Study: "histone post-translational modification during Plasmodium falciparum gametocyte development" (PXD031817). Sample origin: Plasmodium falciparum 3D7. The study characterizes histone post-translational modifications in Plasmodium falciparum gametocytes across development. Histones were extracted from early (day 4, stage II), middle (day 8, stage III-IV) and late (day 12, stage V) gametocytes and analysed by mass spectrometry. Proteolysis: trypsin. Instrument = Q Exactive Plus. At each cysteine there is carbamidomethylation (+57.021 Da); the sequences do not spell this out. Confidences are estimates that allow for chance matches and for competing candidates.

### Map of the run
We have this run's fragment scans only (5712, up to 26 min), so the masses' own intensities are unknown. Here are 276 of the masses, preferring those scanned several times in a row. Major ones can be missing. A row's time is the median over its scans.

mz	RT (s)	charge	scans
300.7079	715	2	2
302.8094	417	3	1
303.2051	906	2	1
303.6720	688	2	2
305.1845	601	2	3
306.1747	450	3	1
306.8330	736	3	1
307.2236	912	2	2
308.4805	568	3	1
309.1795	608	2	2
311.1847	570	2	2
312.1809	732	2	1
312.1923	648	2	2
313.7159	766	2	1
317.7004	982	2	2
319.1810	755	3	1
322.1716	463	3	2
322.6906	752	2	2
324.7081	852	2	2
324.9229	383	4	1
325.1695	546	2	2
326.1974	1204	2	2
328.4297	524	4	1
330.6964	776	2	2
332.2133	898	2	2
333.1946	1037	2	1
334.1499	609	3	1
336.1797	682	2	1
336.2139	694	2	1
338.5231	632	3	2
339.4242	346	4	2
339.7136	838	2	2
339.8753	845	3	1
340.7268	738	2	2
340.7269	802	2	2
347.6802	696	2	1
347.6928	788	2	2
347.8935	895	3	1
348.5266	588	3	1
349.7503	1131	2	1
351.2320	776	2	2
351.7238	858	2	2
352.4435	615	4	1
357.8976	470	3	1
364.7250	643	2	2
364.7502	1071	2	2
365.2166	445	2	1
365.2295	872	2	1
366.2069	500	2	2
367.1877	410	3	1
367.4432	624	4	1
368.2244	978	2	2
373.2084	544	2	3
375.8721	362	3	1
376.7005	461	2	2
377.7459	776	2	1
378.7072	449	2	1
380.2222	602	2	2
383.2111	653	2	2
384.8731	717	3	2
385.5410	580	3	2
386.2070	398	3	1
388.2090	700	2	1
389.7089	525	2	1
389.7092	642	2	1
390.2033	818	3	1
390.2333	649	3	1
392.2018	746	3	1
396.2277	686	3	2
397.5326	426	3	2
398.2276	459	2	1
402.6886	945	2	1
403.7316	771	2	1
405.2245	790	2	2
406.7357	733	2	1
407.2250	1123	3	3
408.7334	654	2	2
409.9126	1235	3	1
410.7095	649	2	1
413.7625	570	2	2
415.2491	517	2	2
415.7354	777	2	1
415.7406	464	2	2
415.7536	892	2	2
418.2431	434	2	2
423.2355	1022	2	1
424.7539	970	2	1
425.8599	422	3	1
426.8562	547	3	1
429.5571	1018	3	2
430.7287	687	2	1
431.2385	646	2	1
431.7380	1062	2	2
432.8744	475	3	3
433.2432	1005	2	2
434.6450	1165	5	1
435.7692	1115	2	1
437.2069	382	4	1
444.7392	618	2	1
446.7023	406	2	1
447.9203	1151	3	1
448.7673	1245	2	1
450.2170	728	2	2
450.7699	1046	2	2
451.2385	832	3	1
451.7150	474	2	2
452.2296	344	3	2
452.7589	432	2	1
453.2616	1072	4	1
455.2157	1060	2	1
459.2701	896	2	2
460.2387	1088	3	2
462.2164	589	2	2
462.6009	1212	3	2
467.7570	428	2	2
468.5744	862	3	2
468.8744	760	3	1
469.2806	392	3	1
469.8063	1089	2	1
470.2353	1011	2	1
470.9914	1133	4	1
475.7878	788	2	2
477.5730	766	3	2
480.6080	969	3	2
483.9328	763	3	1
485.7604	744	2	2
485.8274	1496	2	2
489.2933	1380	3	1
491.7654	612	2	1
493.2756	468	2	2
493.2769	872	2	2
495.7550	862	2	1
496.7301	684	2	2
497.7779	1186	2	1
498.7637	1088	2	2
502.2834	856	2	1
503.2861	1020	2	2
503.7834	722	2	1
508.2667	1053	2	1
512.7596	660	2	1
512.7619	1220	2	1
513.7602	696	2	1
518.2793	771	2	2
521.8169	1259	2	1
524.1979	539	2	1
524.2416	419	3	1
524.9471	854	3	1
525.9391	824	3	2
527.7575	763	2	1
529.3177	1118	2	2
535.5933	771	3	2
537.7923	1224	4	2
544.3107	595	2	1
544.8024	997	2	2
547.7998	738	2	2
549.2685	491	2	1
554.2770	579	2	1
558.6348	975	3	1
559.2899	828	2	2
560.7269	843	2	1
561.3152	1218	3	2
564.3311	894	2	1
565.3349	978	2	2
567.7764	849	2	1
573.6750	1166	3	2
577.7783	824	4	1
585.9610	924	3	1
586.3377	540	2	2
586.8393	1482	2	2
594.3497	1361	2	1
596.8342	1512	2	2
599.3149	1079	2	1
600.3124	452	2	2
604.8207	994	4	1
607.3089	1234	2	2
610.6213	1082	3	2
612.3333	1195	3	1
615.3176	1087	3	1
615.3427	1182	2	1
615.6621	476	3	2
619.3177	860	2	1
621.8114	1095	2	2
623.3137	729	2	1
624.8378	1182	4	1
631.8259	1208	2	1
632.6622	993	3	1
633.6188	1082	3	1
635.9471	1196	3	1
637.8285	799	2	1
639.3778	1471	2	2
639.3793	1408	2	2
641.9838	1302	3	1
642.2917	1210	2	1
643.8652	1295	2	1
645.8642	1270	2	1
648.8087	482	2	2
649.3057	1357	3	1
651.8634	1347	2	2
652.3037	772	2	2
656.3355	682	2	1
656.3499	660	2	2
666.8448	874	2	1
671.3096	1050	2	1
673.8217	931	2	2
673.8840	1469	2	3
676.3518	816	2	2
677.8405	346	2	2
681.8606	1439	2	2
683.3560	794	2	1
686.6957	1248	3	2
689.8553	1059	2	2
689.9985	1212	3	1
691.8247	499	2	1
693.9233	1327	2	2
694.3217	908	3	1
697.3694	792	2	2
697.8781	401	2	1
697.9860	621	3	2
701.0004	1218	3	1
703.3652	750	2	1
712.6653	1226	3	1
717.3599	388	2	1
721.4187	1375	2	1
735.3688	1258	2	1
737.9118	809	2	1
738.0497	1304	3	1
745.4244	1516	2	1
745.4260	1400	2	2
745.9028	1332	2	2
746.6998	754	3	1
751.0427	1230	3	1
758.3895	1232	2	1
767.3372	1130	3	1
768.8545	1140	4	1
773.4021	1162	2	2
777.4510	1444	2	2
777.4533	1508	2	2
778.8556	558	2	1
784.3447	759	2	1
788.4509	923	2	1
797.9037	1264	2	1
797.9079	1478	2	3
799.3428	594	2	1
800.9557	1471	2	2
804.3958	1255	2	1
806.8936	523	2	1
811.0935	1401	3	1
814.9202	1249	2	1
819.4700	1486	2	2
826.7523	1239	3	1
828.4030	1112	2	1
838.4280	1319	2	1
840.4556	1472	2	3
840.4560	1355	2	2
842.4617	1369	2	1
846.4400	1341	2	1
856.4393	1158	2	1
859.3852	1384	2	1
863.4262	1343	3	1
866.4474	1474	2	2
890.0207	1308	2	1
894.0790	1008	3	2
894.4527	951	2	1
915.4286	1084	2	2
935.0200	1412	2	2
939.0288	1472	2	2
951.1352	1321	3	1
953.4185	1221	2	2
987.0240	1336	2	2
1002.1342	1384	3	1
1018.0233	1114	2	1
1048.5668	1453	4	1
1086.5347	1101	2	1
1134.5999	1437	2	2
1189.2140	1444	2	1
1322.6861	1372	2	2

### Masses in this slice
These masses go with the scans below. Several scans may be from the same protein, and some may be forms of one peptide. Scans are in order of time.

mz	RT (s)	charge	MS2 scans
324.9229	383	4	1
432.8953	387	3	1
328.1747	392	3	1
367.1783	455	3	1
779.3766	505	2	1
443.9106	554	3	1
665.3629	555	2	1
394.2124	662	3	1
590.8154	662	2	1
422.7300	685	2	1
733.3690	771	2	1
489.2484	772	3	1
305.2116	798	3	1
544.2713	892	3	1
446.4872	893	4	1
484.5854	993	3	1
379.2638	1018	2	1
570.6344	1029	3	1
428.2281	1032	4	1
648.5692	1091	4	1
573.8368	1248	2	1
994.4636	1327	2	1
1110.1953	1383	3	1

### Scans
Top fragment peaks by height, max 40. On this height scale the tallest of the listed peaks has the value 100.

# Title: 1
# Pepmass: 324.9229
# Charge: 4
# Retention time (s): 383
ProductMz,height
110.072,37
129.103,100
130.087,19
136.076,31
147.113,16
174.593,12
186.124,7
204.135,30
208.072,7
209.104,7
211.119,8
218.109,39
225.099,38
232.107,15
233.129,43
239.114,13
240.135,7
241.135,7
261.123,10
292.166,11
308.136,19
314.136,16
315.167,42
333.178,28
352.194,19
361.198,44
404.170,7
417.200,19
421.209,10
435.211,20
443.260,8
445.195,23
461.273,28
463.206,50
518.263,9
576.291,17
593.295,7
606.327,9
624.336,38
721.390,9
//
First choice: SHTHIPYKEGK - 99%
Protein: Casein kinase I (CK1, Q8IHZ9)
Ions assigned: 110.072 [imm(H)]; 129.103 [y(1)-H2O]; 130.087 [y(1)-NH3]; 136.076 [imm(Y)]; 147.113 [y(1)]; 186.124 [y(2)-H2O]; 204.135 [y(2)]; 211.119 [int HT-CO]; 225.099 [b(2)]; 232.107 [b(4)²⁺]; 233.129 [int PY-CO]; 239.114 [int HT]; 241.135 [y(6)³⁺]; 261.123 [int PY]; 292.166 [int YK]; 308.136 [b(3)-H2O]; 315.167 [y(3)-H2O]; 333.178 [y(3)]; 352.194 [y(6)-H2O²⁺]; 361.198 [y(6)²⁺]; 421.209 [int YKE]; 435.211 [a(4)]; 443.260 [y(4)-H2O]; 445.195 [b(4)-H2O]; 461.273 [y(4)]; 463.206 [b(4)]; 518.263 [int PYKE]; 576.291 [b(5)]; 606.327 [y(5)-H2O]; 624.336 [y(5)]; 721.390 [y(6)]

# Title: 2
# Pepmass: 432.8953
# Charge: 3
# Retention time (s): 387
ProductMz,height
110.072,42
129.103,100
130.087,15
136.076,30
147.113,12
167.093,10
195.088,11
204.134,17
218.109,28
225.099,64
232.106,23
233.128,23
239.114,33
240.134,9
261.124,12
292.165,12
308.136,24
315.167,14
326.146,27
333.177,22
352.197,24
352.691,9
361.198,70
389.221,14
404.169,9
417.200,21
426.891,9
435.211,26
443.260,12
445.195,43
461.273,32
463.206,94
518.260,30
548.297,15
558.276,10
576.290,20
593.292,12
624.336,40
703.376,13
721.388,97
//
Same neutral mass as scan 1, in a different charge state and at about the same time. Recurring here: that scan's b(5), y(1), y(2), y(3), y(4), y(5), y(6) and y(6)²⁺.
First choice: SHTHIPYKEGK - 99%
Protein: Casein kinase I (CK1, Q8IHZ9)
Ions assigned: 110.072 [imm(H)]; 129.103 [y(1)-H2O]; 130.087 [y(1)-NH3]; 136.076 [imm(Y)]; 147.113 [y(1)]; 167.093 [y(3)²⁺]; 204.134 [y(2)]; 225.099 [b(2)]; 232.106 [b(4)²⁺]; 233.128 [int PY-CO]; 239.114 [int HT]; 261.124 [int PY]; 292.165 [int YK]; 308.136 [b(3)-H2O]; 315.167 [y(3)-H2O]; 326.146 [b(3)]; 333.177 [y(3)]; 352.197 [y(6)-H2O²⁺]; 361.198 [y(6)²⁺]; 389.221 [int PYK]; 426.891 [parent-H2O³⁺]; 435.211 [a(4)]; 443.260 [y(4)-H2O]; 445.195 [b(4)-H2O]; 461.273 [y(4)]; 463.206 [b(4)]; 518.260 [int PYKE]; 548.297 [a(5)]; 558.276 [b(5)-H2O]; 576.290 [b(5)]; 624.336 [y(5)]; 703.376 [y(6)-H2O]; 721.388 [y(6)]

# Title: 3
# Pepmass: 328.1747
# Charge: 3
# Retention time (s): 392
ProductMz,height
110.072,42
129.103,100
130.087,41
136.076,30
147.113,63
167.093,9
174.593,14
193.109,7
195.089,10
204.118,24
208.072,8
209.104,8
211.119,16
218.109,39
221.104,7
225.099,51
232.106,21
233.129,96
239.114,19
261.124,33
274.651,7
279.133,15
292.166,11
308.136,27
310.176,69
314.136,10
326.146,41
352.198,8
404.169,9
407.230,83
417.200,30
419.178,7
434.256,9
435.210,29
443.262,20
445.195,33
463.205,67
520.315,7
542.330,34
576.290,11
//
Against scan 1, the neutral mass is about 314.16 Da lighter. Recurring here: that scan's b(2), b(4), b(4)²⁺, b(5) and y(1). Shifted by that mass, divided by the ion's charge: scan 1's y(5) to 310.176 (y(2) here), y(6) to 407.230 (y(3) here), y(6)²⁺ to 204.118 (y(3)²⁺ here).
First choice: SHTHIPYK - 99%
Protein: Casein kinase I (CK1, Q8IHZ9)
Ions assigned: 110.072 [imm(H)]; 129.103 [y(1)-H2O]; 130.087 [y(1)-NH3]; 136.076 [imm(Y)]; 147.113 [y(1)]; 204.118 [y(3)²⁺]; 211.119 [int HT-CO]; 221.104 [int HT-H2O]; 225.099 [b(2)]; 232.106 [b(4)²⁺]; 233.129 [int PY-CO]; 239.114 [int HT]; 261.124 [int PY]; 292.166 [y(2)-H2O]; 308.136 [b(3)-H2O]; 310.176 [y(2)]; 326.146 [b(3)]; 352.198 [int THI]; 407.230 [y(3)]; 435.210 [a(4)]; 445.195 [b(4)-H2O]; 463.205 [b(4)]; 520.315 [y(4)]; 576.290 [b(5)]

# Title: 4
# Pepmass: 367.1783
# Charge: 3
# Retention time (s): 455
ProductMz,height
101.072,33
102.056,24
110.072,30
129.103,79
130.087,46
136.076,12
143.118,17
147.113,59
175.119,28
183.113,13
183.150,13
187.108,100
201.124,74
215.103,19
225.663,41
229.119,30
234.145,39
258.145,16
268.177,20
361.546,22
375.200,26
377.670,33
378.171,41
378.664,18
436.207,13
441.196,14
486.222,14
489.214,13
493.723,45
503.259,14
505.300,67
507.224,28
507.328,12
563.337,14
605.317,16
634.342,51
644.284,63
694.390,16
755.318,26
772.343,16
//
First choice: IDVQHECAK - 99%
Protein: T-complex protein 1 subunit epsilon (PF3D7_0320300, O97282)
Ions assigned: 101.072 [imm(Q)]; 102.056 [imm(E)]; 110.072 [imm(H)]; 129.103 [y(1)-H2O]; 130.087 [y(1)-NH3]; 147.113 [y(1)]; 201.124 [a(2)]; 229.119 [b(2)]; 377.670 [y(6)-H2O²⁺]; 436.207 [y(7)²⁺]; 489.214 [y(4)-H2O]; 493.723 [y(8)²⁺]; 507.224 [y(4)]; 644.284 [y(5)]; 755.318 [y(6)-NH3]; 772.343 [y(6)]

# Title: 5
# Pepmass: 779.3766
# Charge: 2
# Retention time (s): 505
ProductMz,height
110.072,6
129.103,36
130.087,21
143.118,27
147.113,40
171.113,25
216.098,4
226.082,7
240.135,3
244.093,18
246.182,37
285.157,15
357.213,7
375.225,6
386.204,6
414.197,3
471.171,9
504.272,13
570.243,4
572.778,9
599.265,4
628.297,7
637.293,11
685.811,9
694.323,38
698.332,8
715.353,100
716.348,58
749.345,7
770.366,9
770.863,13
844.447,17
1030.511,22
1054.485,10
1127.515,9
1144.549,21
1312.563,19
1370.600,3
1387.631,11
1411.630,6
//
First choice: AVNENGEKPDEEVK - 99%
Protein: DNA/RNA-binding protein ALBA4 (ALBA4, A0A5K1K8Y8)
Ions assigned: 129.103 [y(1)-H2O]; 130.087 [y(1)-NH3]; 143.118 [a(2)]; 147.113 [y(1)]; 171.113 [b(2)]; 216.098 [int NE-CO]; 226.082 [int NE-H2O]; 244.093 [int NE]; 246.182 [y(2)]; 285.157 [b(3)]; 357.213 [y(3)-H2O]; 375.225 [y(3)]; 386.204 [a(4)]; 414.197 [b(4)]; 471.171 [int PDEE]; 504.272 [y(4)]; 570.243 [int PDEEV]; 572.778 [y(10)²⁺]; 628.297 [y(11)-H2O²⁺]; 637.293 [y(11)²⁺]; 685.811 [y(12)-NH3²⁺]; 694.323 [y(12)²⁺]; 698.332 [y(6)-H2O]; 716.348 [y(6)]; 770.366 [parent-H2O²⁺]; 770.863 [parent-NH3²⁺]; 844.447 [y(7)]; 1030.511 [y(9)]; 1054.485 [b(10)]; 1127.515 [y(10)-NH3]; 1144.549 [y(10)]; 1312.563 [b(12)]; 1370.600 [y(12)-NH3]; 1387.631 [y(12)]; 1411.630 [b(13)]

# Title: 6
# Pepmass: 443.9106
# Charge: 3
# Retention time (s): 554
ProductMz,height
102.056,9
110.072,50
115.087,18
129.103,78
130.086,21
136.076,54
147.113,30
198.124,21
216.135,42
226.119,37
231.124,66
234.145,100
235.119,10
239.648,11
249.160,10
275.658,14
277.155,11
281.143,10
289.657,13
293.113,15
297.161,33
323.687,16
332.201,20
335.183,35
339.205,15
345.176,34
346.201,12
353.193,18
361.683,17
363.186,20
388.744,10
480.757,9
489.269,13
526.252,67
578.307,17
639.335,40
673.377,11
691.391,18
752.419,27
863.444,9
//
First choice: SKHPQLLYESK - 99%
Protein: Casein kinase I (CK1, Q8IHZ9)
Ions assigned: 102.056 [imm(E)]; 110.072 [imm(H)]; 129.103 [y(1)-H2O]; 130.086 [y(1)-NH3]; 136.076 [imm(Y)]; 147.113 [y(1)]; 198.124 [b(2)-H2O]; 216.135 [b(2)]; 226.119 [int PQ]; 234.145 [y(2)]; 235.119 [int HP]; 249.160 [int LY-CO]; 277.155 [int LY]; 281.143 [b(5)-NH3²⁺]; 289.657 [b(5)²⁺]; 293.113 [int YE]; 335.183 [b(3)-H2O]; 339.205 [int PQL]; 345.176 [y(3)-H2O]; 346.201 [b(6)²⁺]; 353.193 [b(3)]; 363.186 [y(3)]; 480.757 [y(8)-NH3²⁺]; 489.269 [y(8)²⁺]; 526.252 [y(4)]; 578.307 [b(5)]; 639.335 [y(5)]; 673.377 [b(6)-H2O]; 691.391 [b(6)]; 752.419 [y(6)]

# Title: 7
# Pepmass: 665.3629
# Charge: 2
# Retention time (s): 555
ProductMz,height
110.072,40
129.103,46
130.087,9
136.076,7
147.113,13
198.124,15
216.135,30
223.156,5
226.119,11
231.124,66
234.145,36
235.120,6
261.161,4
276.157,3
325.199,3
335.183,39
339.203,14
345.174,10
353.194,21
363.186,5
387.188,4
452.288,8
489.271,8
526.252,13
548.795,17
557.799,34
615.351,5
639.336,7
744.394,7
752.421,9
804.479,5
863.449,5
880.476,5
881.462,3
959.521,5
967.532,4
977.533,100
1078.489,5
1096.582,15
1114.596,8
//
The same neutral mass as scan 6, in a different charge state and at about the same time. Shared peaks include that scan's b(3), y(1), y(2), y(3), y(4), y(5), y(6) and y(8)²⁺.
First choice: SKHPQLLYESK - 99%
Protein: Casein kinase I (CK1, Q8IHZ9)
Ions assigned: 110.072 [imm(H)]; 129.103 [y(1)-H2O]; 130.087 [y(1)-NH3]; 136.076 [imm(Y)]; 147.113 [y(1)]; 198.124 [b(2)-H2O]; 216.135 [b(2)]; 226.119 [int PQ]; 234.145 [y(2)]; 235.120 [int HP]; 325.199 [a(3)]; 335.183 [b(3)-H2O]; 339.203 [int PQL]; 345.174 [y(3)-H2O]; 353.194 [b(3)]; 363.186 [y(3)]; 452.288 [int PQLL]; 489.271 [y(8)²⁺]; 526.252 [y(4)]; 548.795 [b(9)²⁺]; 557.799 [y(9)²⁺]; 615.351 [int PQLLY]; 639.336 [y(5)]; 744.394 [int PQLLYE]; 752.421 [y(6)]; 804.479 [b(7)]; 863.449 [y(7)-NH3]; 880.476 [y(7)]; 959.521 [y(8)-H2O]; 967.532 [b(8)]; 977.533 [y(8)]; 1096.582 [b(9)]; 1114.596 [y(9)]

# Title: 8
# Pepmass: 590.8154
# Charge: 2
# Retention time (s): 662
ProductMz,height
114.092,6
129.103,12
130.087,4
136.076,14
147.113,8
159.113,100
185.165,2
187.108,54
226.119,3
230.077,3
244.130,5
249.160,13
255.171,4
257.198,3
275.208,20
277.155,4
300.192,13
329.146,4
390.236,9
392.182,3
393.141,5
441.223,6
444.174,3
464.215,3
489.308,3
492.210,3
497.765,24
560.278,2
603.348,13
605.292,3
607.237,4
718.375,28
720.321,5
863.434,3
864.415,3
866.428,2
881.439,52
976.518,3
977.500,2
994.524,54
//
First choice: SVLYDNVDKK - 99%
Protein: DNA/RNA-binding protein ALBA4 (ALBA4, A0A5K1K8Y8)
Ions assigned: 129.103 [y(1)-H2O]; 130.087 [y(1)-NH3]; 136.076 [imm(Y)]; 147.113 [y(1)]; 159.113 [a(2)]; 187.108 [b(2)]; 230.077 [int DN]; 244.130 [int DK]; 249.160 [int LY-CO]; 257.198 [y(2)-H2O]; 275.208 [y(2)]; 277.155 [int LY]; 300.192 [b(3)]; 329.146 [int DNV]; 390.236 [y(3)]; 392.182 [int LYD]; 393.141 [int YDN]; 441.223 [y(7)²⁺]; 444.174 [int DNVD]; 489.308 [y(4)]; 492.210 [int YDNV]; 497.765 [y(8)²⁺]; 560.278 [b(5)-H2O]; 603.348 [y(5)]; 718.375 [y(6)]; 863.434 [y(7)-H2O]; 864.415 [y(7)-NH3]; 881.439 [y(7)]; 976.518 [y(8)-H2O]; 977.500 [y(8)-NH3]; 994.524 [y(8)]

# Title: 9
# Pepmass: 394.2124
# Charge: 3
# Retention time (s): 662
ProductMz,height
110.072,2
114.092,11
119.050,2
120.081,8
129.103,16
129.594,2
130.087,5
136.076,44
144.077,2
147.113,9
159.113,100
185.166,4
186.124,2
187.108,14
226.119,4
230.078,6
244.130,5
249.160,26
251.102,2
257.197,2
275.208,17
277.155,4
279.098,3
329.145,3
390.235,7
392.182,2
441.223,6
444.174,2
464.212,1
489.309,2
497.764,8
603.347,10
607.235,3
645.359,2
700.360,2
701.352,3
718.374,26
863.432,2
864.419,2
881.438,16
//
Same neutral mass as scan 8, at another charge and at about the same time. Recurring here: that scan's y(2), y(3), y(4), y(5), y(6), y(7), y(7)²⁺ and y(8)²⁺.
First choice: SVLYDNVDKK - 99%
Protein: DNA/RNA-binding protein ALBA4 (ALBA4, A0A5K1K8Y8)
Ions assigned: 129.103 [y(1)-H2O]; 129.594 [y(2)-NH3²⁺]; 130.087 [y(1)-NH3]; 136.076 [imm(Y)]; 147.113 [y(1)]; 159.113 [a(2)]; 187.108 [b(2)]; 230.078 [int DN]; 244.130 [int DK]; 249.160 [int LY-CO]; 251.102 [int YD-CO]; 257.197 [y(2)-H2O]; 275.208 [y(2)]; 277.155 [int LY]; 279.098 [int YD]; 329.145 [int DNV]; 390.235 [y(3)]; 392.182 [int LYD]; 441.223 [y(7)²⁺]; 444.174 [int DNVD]; 489.309 [y(4)]; 497.764 [y(8)²⁺]; 603.347 [y(5)]; 700.360 [y(6)-H2O]; 701.352 [y(6)-NH3]; 718.374 [y(6)]; 863.432 [y(7)-H2O]; 864.419 [y(7)-NH3]; 881.438 [y(7)]

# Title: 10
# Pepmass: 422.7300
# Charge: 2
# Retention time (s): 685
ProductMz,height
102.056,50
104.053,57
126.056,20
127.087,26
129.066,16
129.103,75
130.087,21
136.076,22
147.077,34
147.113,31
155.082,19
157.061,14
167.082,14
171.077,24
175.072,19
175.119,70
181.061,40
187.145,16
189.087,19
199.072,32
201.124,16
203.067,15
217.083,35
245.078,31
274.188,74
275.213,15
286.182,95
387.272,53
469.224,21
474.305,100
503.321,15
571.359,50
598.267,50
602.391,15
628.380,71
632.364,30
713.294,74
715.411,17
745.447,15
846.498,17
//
First choice: TDEPKVR - 40% or SEPGKQAK - 5%
Another sequence also explains some of the peaks.
Protein: EMP1 protein (A0A5P1A1T8), if the peptide is right
Ions assigned under the best match: 102.056 [imm(E)]; 175.119 [y(1)]; 189.087 [a(2)]; 199.072 [b(2)-H2O]; 217.083 [b(2)]; 274.188 [y(2)]; 628.380 [y(5)]

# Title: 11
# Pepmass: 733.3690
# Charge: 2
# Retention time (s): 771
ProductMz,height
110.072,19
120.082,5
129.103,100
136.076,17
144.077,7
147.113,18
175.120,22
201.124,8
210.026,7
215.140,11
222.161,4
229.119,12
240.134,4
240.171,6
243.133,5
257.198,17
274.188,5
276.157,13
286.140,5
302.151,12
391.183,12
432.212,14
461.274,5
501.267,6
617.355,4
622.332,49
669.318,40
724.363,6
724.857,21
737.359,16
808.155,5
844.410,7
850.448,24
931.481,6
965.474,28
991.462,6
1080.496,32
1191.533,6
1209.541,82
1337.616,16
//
First choice: KKEDDLDFSNVR - 99%
Protein: Uncharacterized protein PF3D7_1120000 (PF11_0207, Q8IIG7)
Ions assigned: 120.082 [imm(F)]; 175.120 [y(1)]; 201.124 [int DL-CO]; 229.119 [int DL]; 240.171 [b(2)-NH3]; 257.198 [b(2)]; 274.188 [y(2)]; 501.267 [b(4)]; 622.332 [y(5)]; 669.318 [y(11)²⁺]; 724.363 [parent-H2O²⁺]; 724.857 [parent-NH3²⁺]; 737.359 [y(6)]; 844.410 [b(7)]; 850.448 [y(7)]; 965.474 [y(8)]; 991.462 [b(8)]; 1080.496 [y(9)]; 1191.533 [y(10)-H2O]; 1209.541 [y(10)]; 1337.616 [y(11)]

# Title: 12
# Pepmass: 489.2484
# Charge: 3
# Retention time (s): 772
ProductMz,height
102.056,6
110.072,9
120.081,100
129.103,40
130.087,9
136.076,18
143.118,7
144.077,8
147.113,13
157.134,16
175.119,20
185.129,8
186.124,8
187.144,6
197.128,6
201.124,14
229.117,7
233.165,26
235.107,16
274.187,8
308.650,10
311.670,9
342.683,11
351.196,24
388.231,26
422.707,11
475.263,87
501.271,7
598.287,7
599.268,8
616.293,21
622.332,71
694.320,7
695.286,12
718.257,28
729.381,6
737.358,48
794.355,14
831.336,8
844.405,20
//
Same neutral mass as scan 11, in a different charge state and at about the same time. Shared peaks include that scan's b(4), b(7), y(1), y(2), y(5) and y(6).
First choice: KKEDDLDFSNVR - 99%
Protein: Uncharacterized protein PF3D7_1120000 (PF11_0207, Q8IIG7)
Ions assigned: 102.056 [imm(E)]; 120.081 [imm(F)]; 129.103 [b(2)²⁺]; 175.119 [y(1)]; 201.124 [int DL-CO]; 229.117 [int DL]; 235.107 [int FS]; 274.187 [y(2)]; 308.650 [b(5)²⁺]; 311.670 [y(5)²⁺]; 388.231 [y(3)]; 422.707 [b(7)²⁺]; 475.263 [y(4)]; 501.271 [b(4)]; 598.287 [b(5)-H2O]; 599.268 [b(5)-NH3]; 616.293 [b(5)]; 622.332 [y(5)]; 729.381 [b(6)]; 737.358 [y(6)]; 844.405 [b(7)]

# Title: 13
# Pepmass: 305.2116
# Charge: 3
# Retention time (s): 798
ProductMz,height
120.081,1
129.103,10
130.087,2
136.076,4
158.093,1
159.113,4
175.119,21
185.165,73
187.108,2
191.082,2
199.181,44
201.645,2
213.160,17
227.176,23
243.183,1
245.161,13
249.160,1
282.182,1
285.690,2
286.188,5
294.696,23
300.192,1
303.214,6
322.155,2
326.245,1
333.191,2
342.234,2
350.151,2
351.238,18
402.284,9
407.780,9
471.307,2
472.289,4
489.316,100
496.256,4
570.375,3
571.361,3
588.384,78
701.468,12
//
First choice: VLLVSVKR - 99%
Protein: DNA/RNA-binding protein ALBA4 (ALBA4, A0A5K1K8Y8)
Ions assigned: 158.093 [y(1)-NH3]; 159.113 [int VS-CO]; 175.119 [y(1)]; 185.165 [a(2)]; 187.108 [int VS]; 199.181 [int LL-CO]; 201.645 [y(3)²⁺]; 213.160 [b(2)]; 227.176 [int LL]; 245.161 [y(4)²⁺]; 282.182 [int LVS-H2O]; 285.690 [y(5)-H2O²⁺]; 286.188 [y(2)-NH3]; 294.696 [y(5)²⁺]; 300.192 [int LVS]; 303.214 [y(2)]; 326.245 [b(3)]; 342.234 [y(6)-H2O²⁺]; 351.238 [y(6)²⁺]; 402.284 [y(3)]; 407.780 [y(7)²⁺]; 471.307 [y(4)-H2O]; 472.289 [y(4)-NH3]; 489.316 [y(4)]; 570.375 [y(5)-H2O]; 571.361 [y(5)-NH3]; 588.384 [y(5)]; 701.468 [y(6)]

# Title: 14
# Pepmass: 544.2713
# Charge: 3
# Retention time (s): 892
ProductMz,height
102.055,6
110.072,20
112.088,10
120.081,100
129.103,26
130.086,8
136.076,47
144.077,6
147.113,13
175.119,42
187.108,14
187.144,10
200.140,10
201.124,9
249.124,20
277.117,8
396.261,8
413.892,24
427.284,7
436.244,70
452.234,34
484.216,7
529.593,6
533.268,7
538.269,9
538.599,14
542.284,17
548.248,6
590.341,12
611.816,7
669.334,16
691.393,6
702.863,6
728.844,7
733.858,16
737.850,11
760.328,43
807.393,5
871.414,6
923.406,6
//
First choice: FEDRPDYTYLRR - 90%
Protein: Casein kinase I (CK1, Q8IHZ9)
Ions assigned: 102.055 [imm(E)]; 112.088 [imm(R-NH3)]; 120.081 [imm(F)]; 136.076 [imm(Y)]; 175.119 [y(1)]; 249.124 [a(2)]; 277.117 [b(2)]; 413.892 [y(9)³⁺]; 427.284 [y(3)-NH3]; 436.244 [y(6)²⁺]; 452.234 [y(10)³⁺]; 484.216 [int DRPD]; 538.269 [parent-H2O³⁺]; 538.599 [parent-NH3³⁺]; 542.284 [y(8)²⁺]; 548.248 [b(4)]; 590.341 [y(4)-NH3]; 611.816 [y(9)-NH3²⁺]; 669.334 [y(10)-NH3²⁺]; 691.393 [y(5)-NH3]; 728.844 [b(11)²⁺]; 733.858 [y(11)-NH3²⁺]; 760.328 [b(6)]

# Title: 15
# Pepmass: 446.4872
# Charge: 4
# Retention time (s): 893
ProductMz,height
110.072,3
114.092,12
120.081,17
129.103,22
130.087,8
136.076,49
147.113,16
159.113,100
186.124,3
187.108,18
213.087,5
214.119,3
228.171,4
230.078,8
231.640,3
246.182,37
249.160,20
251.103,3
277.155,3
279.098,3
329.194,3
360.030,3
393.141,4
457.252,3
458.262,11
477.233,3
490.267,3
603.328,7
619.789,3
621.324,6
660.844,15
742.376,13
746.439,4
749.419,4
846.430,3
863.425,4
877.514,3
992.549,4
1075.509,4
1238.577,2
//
Against scan 8, this peptide measures about 602.30 Da heavier. The peaks in common include that scan's b(2) and y(1). Moved by the same mass, divided by the ion's charge: scan 8's y(2) to 877.514 (y(7) here), y(3) to 992.549 (y(8) here), y(7)²⁺ to 742.376 (y(12)²⁺ here).
First choice: SVLYDNVDKKYPDVK - 99%
Protein: DNA/RNA-binding protein ALBA4 (ALBA4, A0A5K1K8Y8)
Ions assigned: 129.103 [y(1)-H2O]; 130.087 [y(1)-NH3]; 136.076 [imm(Y)]; 147.113 [y(1)]; 159.113 [a(2)]; 186.124 [int NV-CO]; 187.108 [b(2)]; 213.087 [int PD]; 214.119 [int NV]; 228.171 [y(2)-H2O]; 230.078 [int DN]; 246.182 [y(2)]; 249.160 [int LY-CO]; 251.103 [int YD-CO]; 277.155 [int LY]; 279.098 [int YD]; 393.141 [int YDN]; 458.262 [y(4)]; 603.328 [y(10)²⁺]; 621.324 [y(5)]; 660.844 [y(11)²⁺]; 742.376 [y(12)²⁺]; 749.419 [y(6)]; 877.514 [y(7)]; 992.549 [y(8)]

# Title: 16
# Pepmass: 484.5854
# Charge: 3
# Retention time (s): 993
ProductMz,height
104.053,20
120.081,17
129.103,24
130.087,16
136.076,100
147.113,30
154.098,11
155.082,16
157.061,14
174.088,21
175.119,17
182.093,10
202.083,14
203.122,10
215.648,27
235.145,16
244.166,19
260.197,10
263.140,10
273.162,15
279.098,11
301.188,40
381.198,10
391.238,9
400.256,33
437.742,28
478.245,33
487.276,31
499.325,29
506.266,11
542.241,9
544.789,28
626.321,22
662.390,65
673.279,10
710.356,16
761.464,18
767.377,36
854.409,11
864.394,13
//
First choice: EKNMGMVYVVGPK - 99%
Protein: DNA/RNA-binding protein ALBA4 (ALBA4, A0A5K1K8Y8)
Ions assigned: 104.053 [imm(M)]; 129.103 [y(1)-H2O]; 130.087 [y(1)-NH3]; 136.076 [imm(Y)]; 147.113 [y(1)]; 155.082 [int GP]; 235.145 [int VY-CO]; 244.166 [y(2)]; 263.140 [int VY]; 301.188 [y(3)]; 400.256 [y(4)]; 499.325 [y(5)]; 542.241 [b(5)-H2O]; 662.390 [y(6)]; 673.279 [b(6)-H2O]; 761.464 [y(7)]

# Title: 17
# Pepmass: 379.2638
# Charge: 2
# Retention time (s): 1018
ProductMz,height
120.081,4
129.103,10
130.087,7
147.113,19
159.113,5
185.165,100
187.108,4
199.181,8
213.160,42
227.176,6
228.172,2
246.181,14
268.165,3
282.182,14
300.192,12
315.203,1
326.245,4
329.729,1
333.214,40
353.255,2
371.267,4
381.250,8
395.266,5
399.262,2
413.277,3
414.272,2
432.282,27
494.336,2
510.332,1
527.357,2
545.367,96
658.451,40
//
Compared with scan 13, the neutral mass is about 156.10 Da lighter. Recurring here: scan 13's b(2) and b(3). Shifted by that mass: scan 13's y(2) to 147.113 (y(1) here), y(3) to 246.181 (y(2) here), y(4) to 333.214 (y(3) here), y(5) to 432.282 (y(4) here), y(6) to 545.367 (y(5) here).
First choice: VLLVSVK - 99%
Protein: DNA/RNA-binding protein ALBA4 (ALBA4, A0A5K1K8Y8)
Ions assigned: 129.103 [y(1)-H2O]; 130.087 [y(1)-NH3]; 147.113 [y(1)]; 159.113 [int VS-CO]; 185.165 [a(2)]; 187.108 [int VS]; 199.181 [int LL-CO]; 213.160 [b(2)]; 227.176 [int LL]; 228.172 [y(2)-H2O]; 246.181 [y(2)]; 282.182 [int LVS-H2O]; 300.192 [int LVS]; 315.203 [y(3)-H2O]; 326.245 [b(3)]; 329.729 [y(6)²⁺]; 333.214 [y(3)]; 399.262 [int LVSV]; 413.277 [int LLVS]; 414.272 [y(4)-H2O]; 432.282 [y(4)]; 494.336 [b(5)-H2O]; 527.357 [y(5)-H2O]; 545.367 [y(5)]; 658.451 [y(6)]

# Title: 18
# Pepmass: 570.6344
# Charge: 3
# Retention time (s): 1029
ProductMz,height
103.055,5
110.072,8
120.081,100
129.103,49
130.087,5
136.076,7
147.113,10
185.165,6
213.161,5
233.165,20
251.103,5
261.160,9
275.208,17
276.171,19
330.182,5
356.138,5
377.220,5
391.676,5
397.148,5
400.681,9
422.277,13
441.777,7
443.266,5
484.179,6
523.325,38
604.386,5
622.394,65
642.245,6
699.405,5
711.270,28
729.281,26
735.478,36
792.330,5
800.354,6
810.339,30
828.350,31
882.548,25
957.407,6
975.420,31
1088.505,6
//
First choice: GSDHSTGSVFIVTFKK - 99%
Protein: DNA/RNA-binding protein ALBA4 (ALBA4, A0A5K1K8Y8)
Ions assigned: 110.072 [imm(H)]; 120.081 [imm(F)]; 129.103 [y(1)-H2O]; 130.087 [y(1)-NH3]; 147.113 [y(1)]; 185.165 [int IV-CO]; 213.161 [int IV]; 233.165 [int FI-CO]; 261.160 [int FI]; 275.208 [y(2)]; 276.171 [int FK]; 356.138 [b(8)-H2O²⁺]; 377.220 [int TFK]; 397.148 [b(4)]; 422.277 [y(3)]; 441.777 [y(7)²⁺]; 484.179 [b(5)]; 523.325 [y(4)]; 604.386 [y(5)-H2O]; 622.394 [y(5)]; 642.245 [b(7)]; 711.270 [b(8)-H2O]; 729.281 [b(8)]; 735.478 [y(6)]; 800.354 [a(9)]; 810.339 [b(9)-H2O]; 828.350 [b(9)]; 882.548 [y(7)]; 957.407 [b(10)-H2O]; 975.420 [b(10)]; 1088.505 [b(11)]

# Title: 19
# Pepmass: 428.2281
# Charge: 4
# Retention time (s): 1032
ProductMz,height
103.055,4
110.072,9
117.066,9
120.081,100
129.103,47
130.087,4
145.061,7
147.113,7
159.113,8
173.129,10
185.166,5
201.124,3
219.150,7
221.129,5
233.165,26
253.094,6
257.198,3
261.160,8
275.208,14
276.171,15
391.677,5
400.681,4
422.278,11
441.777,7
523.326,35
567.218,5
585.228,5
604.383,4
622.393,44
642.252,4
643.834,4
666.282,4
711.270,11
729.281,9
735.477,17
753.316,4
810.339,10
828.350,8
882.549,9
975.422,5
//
Same neutral mass as scan 18, at another charge and at about the same time. Shared peaks include that scan's y(1), y(2), y(3), y(4), y(5), y(6), y(7) and y(7)²⁺.
First choice: GSDHSTGSVFIVTFKK - 99%
Protein: DNA/RNA-binding protein ALBA4 (ALBA4, A0A5K1K8Y8)
Ions assigned: 110.072 [imm(H)]; 117.066 [a(2)]; 120.081 [imm(F)]; 129.103 [y(1)-H2O]; 130.087 [y(1)-NH3]; 145.061 [b(2)]; 147.113 [y(1)]; 173.129 [int VT-CO]; 201.124 [int VT]; 233.165 [int FI-CO]; 253.094 [int DH]; 257.198 [y(2)-H2O]; 261.160 [int FI]; 275.208 [y(2)]; 276.171 [int FK]; 422.278 [y(3)]; 441.777 [y(7)²⁺]; 523.326 [y(4)]; 567.218 [b(6)-H2O]; 585.228 [b(6)]; 604.383 [y(5)-H2O]; 622.393 [y(5)]; 642.252 [b(7)]; 711.270 [b(8)-H2O]; 729.281 [b(8)]; 735.477 [y(6)]; 810.339 [b(9)-H2O]; 828.350 [b(9)]; 882.549 [y(7)]; 975.422 [b(10)]

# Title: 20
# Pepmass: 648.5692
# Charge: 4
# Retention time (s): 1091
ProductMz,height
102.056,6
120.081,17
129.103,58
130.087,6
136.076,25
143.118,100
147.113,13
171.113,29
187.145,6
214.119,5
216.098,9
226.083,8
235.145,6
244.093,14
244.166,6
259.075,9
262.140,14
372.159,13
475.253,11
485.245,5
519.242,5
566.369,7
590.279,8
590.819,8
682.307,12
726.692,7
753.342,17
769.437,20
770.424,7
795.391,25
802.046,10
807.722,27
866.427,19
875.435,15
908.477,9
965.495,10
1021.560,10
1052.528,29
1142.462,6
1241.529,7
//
First choice: AVNENGEKPDEEVKSVLYDNVDK - 99%
Protein: DNA/RNA-binding protein ALBA4 (ALBA4, A0A5K1K8Y8)
Ions assigned: 102.056 [imm(E)]; 129.103 [y(1)-H2O]; 130.087 [y(1)-NH3]; 136.076 [imm(Y)]; 143.118 [a(2)]; 147.113 [y(1)]; 171.113 [b(2)]; 214.119 [int VN]; 216.098 [int NE-CO]; 226.083 [int NE-H2O]; 244.093 [int NE]; 262.140 [y(2)]; 475.253 [y(4)]; 590.279 [y(5)]; 590.819 [y(10)²⁺]; 726.692 [y(19)³⁺]; 753.342 [y(6)]; 807.722 [y(21)³⁺]; 866.427 [y(7)]; 875.435 [y(15)²⁺]; 965.495 [y(8)]; 1052.528 [y(9)]

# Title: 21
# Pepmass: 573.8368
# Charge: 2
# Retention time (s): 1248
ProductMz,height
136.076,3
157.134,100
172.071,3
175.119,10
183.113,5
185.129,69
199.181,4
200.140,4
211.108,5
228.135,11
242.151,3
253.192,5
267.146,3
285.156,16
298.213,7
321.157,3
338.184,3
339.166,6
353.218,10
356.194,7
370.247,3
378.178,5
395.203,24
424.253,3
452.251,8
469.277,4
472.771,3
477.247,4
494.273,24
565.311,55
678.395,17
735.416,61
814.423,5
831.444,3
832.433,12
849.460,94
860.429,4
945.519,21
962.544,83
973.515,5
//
First choice: AILNGLAVGYR - 99%
Protein: DNA/RNA-binding protein ALBA4 (ALBA4, A0A5K1K8Y8)
Ions assigned: 136.076 [imm(Y)]; 157.134 [a(2)]; 172.071 [int NG]; 175.119 [y(1)]; 185.129 [b(2)]; 200.140 [int LN-CO]; 228.135 [int LN]; 242.151 [int GLA]; 285.156 [int LNG]; 298.213 [b(3)]; 321.157 [y(2)-NH3]; 338.184 [y(2)]; 356.194 [int NGLA]; 378.178 [y(3)-NH3]; 395.203 [y(3)]; 452.251 [b(5)-NH3]; 469.277 [b(5)]; 477.247 [y(4)-NH3]; 494.273 [y(4)]; 565.311 [y(5)]; 678.395 [y(6)]; 735.416 [y(7)]; 832.433 [y(8)-NH3]; 849.460 [y(8)]; 945.519 [y(9)-NH3]; 962.544 [y(9)]

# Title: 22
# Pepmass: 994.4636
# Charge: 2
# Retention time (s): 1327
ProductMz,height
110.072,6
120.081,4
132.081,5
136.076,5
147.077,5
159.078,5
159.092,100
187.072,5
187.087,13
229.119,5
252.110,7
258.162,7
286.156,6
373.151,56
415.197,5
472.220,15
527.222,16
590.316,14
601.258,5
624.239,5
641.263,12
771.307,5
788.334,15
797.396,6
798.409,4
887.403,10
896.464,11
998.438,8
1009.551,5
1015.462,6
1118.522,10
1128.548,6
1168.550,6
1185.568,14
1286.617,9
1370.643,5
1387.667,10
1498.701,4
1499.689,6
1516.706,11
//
First choice: DAWVETTGLQVFNHNEQ - 99%
Protein: DNA/RNA-binding protein ALBA4 (ALBA4, A0A5K1K8Y8)
Ions assigned: 110.072 [imm(H)]; 120.081 [imm(F)]; 147.077 [y(1)]; 159.078 [a(2)]; 159.092 [imm(W)]; 187.072 [b(2)]; 229.119 [int VE]; 252.110 [int NH]; 258.162 [int WV-CO]; 286.156 [int WV]; 373.151 [b(3)]; 415.197 [int WVE]; 472.220 [b(4)]; 527.222 [y(4)]; 601.258 [b(5)]; 624.239 [y(5)-NH3]; 641.263 [y(5)]; 771.307 [y(6)-NH3]; 788.334 [y(6)]; 887.403 [y(7)]; 998.438 [y(8)-NH3]; 1015.462 [y(8)]; 1128.548 [y(9)]; 1168.550 [y(10)-NH3]; 1185.568 [y(10)]; 1286.617 [y(11)]; 1370.643 [y(12)-NH3]; 1387.667 [y(12)]; 1498.701 [y(13)-H2O]; 1499.689 [y(13)-NH3]; 1516.706 [y(13)]

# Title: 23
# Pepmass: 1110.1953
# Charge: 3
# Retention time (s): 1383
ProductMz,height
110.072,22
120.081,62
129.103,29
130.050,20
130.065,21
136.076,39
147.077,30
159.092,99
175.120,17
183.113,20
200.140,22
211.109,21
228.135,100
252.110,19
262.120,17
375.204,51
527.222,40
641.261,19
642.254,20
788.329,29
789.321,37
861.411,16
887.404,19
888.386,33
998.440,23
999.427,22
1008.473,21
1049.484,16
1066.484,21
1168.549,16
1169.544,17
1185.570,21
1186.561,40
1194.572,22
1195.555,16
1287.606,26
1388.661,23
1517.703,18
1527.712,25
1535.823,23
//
Relative to scan 22, the neutral mass is about 1340.65 Da heavier. Shared peaks include that scan's y(1), y(4), y(5), y(6), y(7) and y(10). Shifted by that mass: that scan's b(2) to 1527.712 (b(13) here).
First choice: LNFAYDENVFKDAWVETTGLQVFNHNEQ - 90%
Protein: DNA/RNA-binding protein ALBA4 (ALBA4, A0A5K1K8Y8)
Ions assigned: 110.072 [imm(H)]; 120.081 [imm(F)]; 130.050 [y(1)-NH3]; 136.076 [imm(Y)]; 147.077 [y(1)]; 159.092 [imm(W)]; 200.140 [a(2)]; 211.109 [b(2)-NH3]; 228.135 [b(2)]; 252.110 [int NH]; 262.120 [int NF]; 375.204 [b(3)]; 527.222 [y(4)]; 641.261 [y(5)]; 788.329 [y(6)]; 887.404 [y(7)]; 998.440 [y(8)-NH3]; 1066.484 [b(9)]; 1168.549 [y(10)-NH3]; 1169.544 [y(10)-NH3 13C]; 1185.570 [y(10)]; 1195.555 [b(10)-H2O]; 1527.712 [b(13)]

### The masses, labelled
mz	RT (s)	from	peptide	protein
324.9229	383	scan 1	SHTHIPYKEGK	CK1
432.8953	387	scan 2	SHTHIPYKEGK	CK1
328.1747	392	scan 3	SHTHIPYK	CK1
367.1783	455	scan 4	IDVQHECAK	T-complex protein 1 subunit epsilon (O97282)
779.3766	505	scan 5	AVNENGEKPDEEVK	ALBA4
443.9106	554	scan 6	SKHPQLLYESK	CK1
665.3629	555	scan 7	SKHPQLLYESK	CK1
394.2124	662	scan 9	SVLYDNVDKK	ALBA4
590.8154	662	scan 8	SVLYDNVDKK	ALBA4
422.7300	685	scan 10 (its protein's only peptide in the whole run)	TDEPKVR (only a guess)	EMP1 protein (A0A5P1A1T8), if the peptide is right (rests on one peptide)
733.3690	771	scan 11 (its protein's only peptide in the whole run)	KKEDDLDFSNVR	PF11_0207 (rests on one peptide)
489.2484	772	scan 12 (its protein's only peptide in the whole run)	KKEDDLDFSNVR	PF11_0207 (rests on one peptide)
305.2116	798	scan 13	VLLVSVKR	ALBA4
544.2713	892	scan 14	FEDRPDYTYLRR	CK1
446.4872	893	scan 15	SVLYDNVDKKYPDVK	ALBA4
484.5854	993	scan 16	EKNMGMVYVVGPK	ALBA4
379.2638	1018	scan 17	VLLVSVK	ALBA4
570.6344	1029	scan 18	GSDHSTGSVFIVTFKK	ALBA4
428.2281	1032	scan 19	GSDHSTGSVFIVTFKK	ALBA4
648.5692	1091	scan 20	AVNENGEKPDEEVKSVLYDNVDK	ALBA4
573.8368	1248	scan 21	AILNGLAVGYR	ALBA4
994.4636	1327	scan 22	DAWVETTGLQVFNHNEQ	ALBA4
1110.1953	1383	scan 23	LNFAYDENVFKDAWVETTGLQVFNHNEQ	ALBA4

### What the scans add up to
- Scans 1, 2, 3, 6, 7 and 14: 4 peptides of Casein kinase I (CK1, Q8IHZ9). These scans cover residues 44-54, 161-171 and 260-271 of its 324 residues.
- Scans 5, 8, 9, 13, 15, 16, 17, 18, 19, 20, 21, 22 and 23: 11 peptides of DNA/RNA-binding protein ALBA4 (ALBA4, A0A5K1K8Y8). These scans cover residues 24-31, 185-213, 226-241, 248-260, 328-338 and 345-372 of its 372 residues.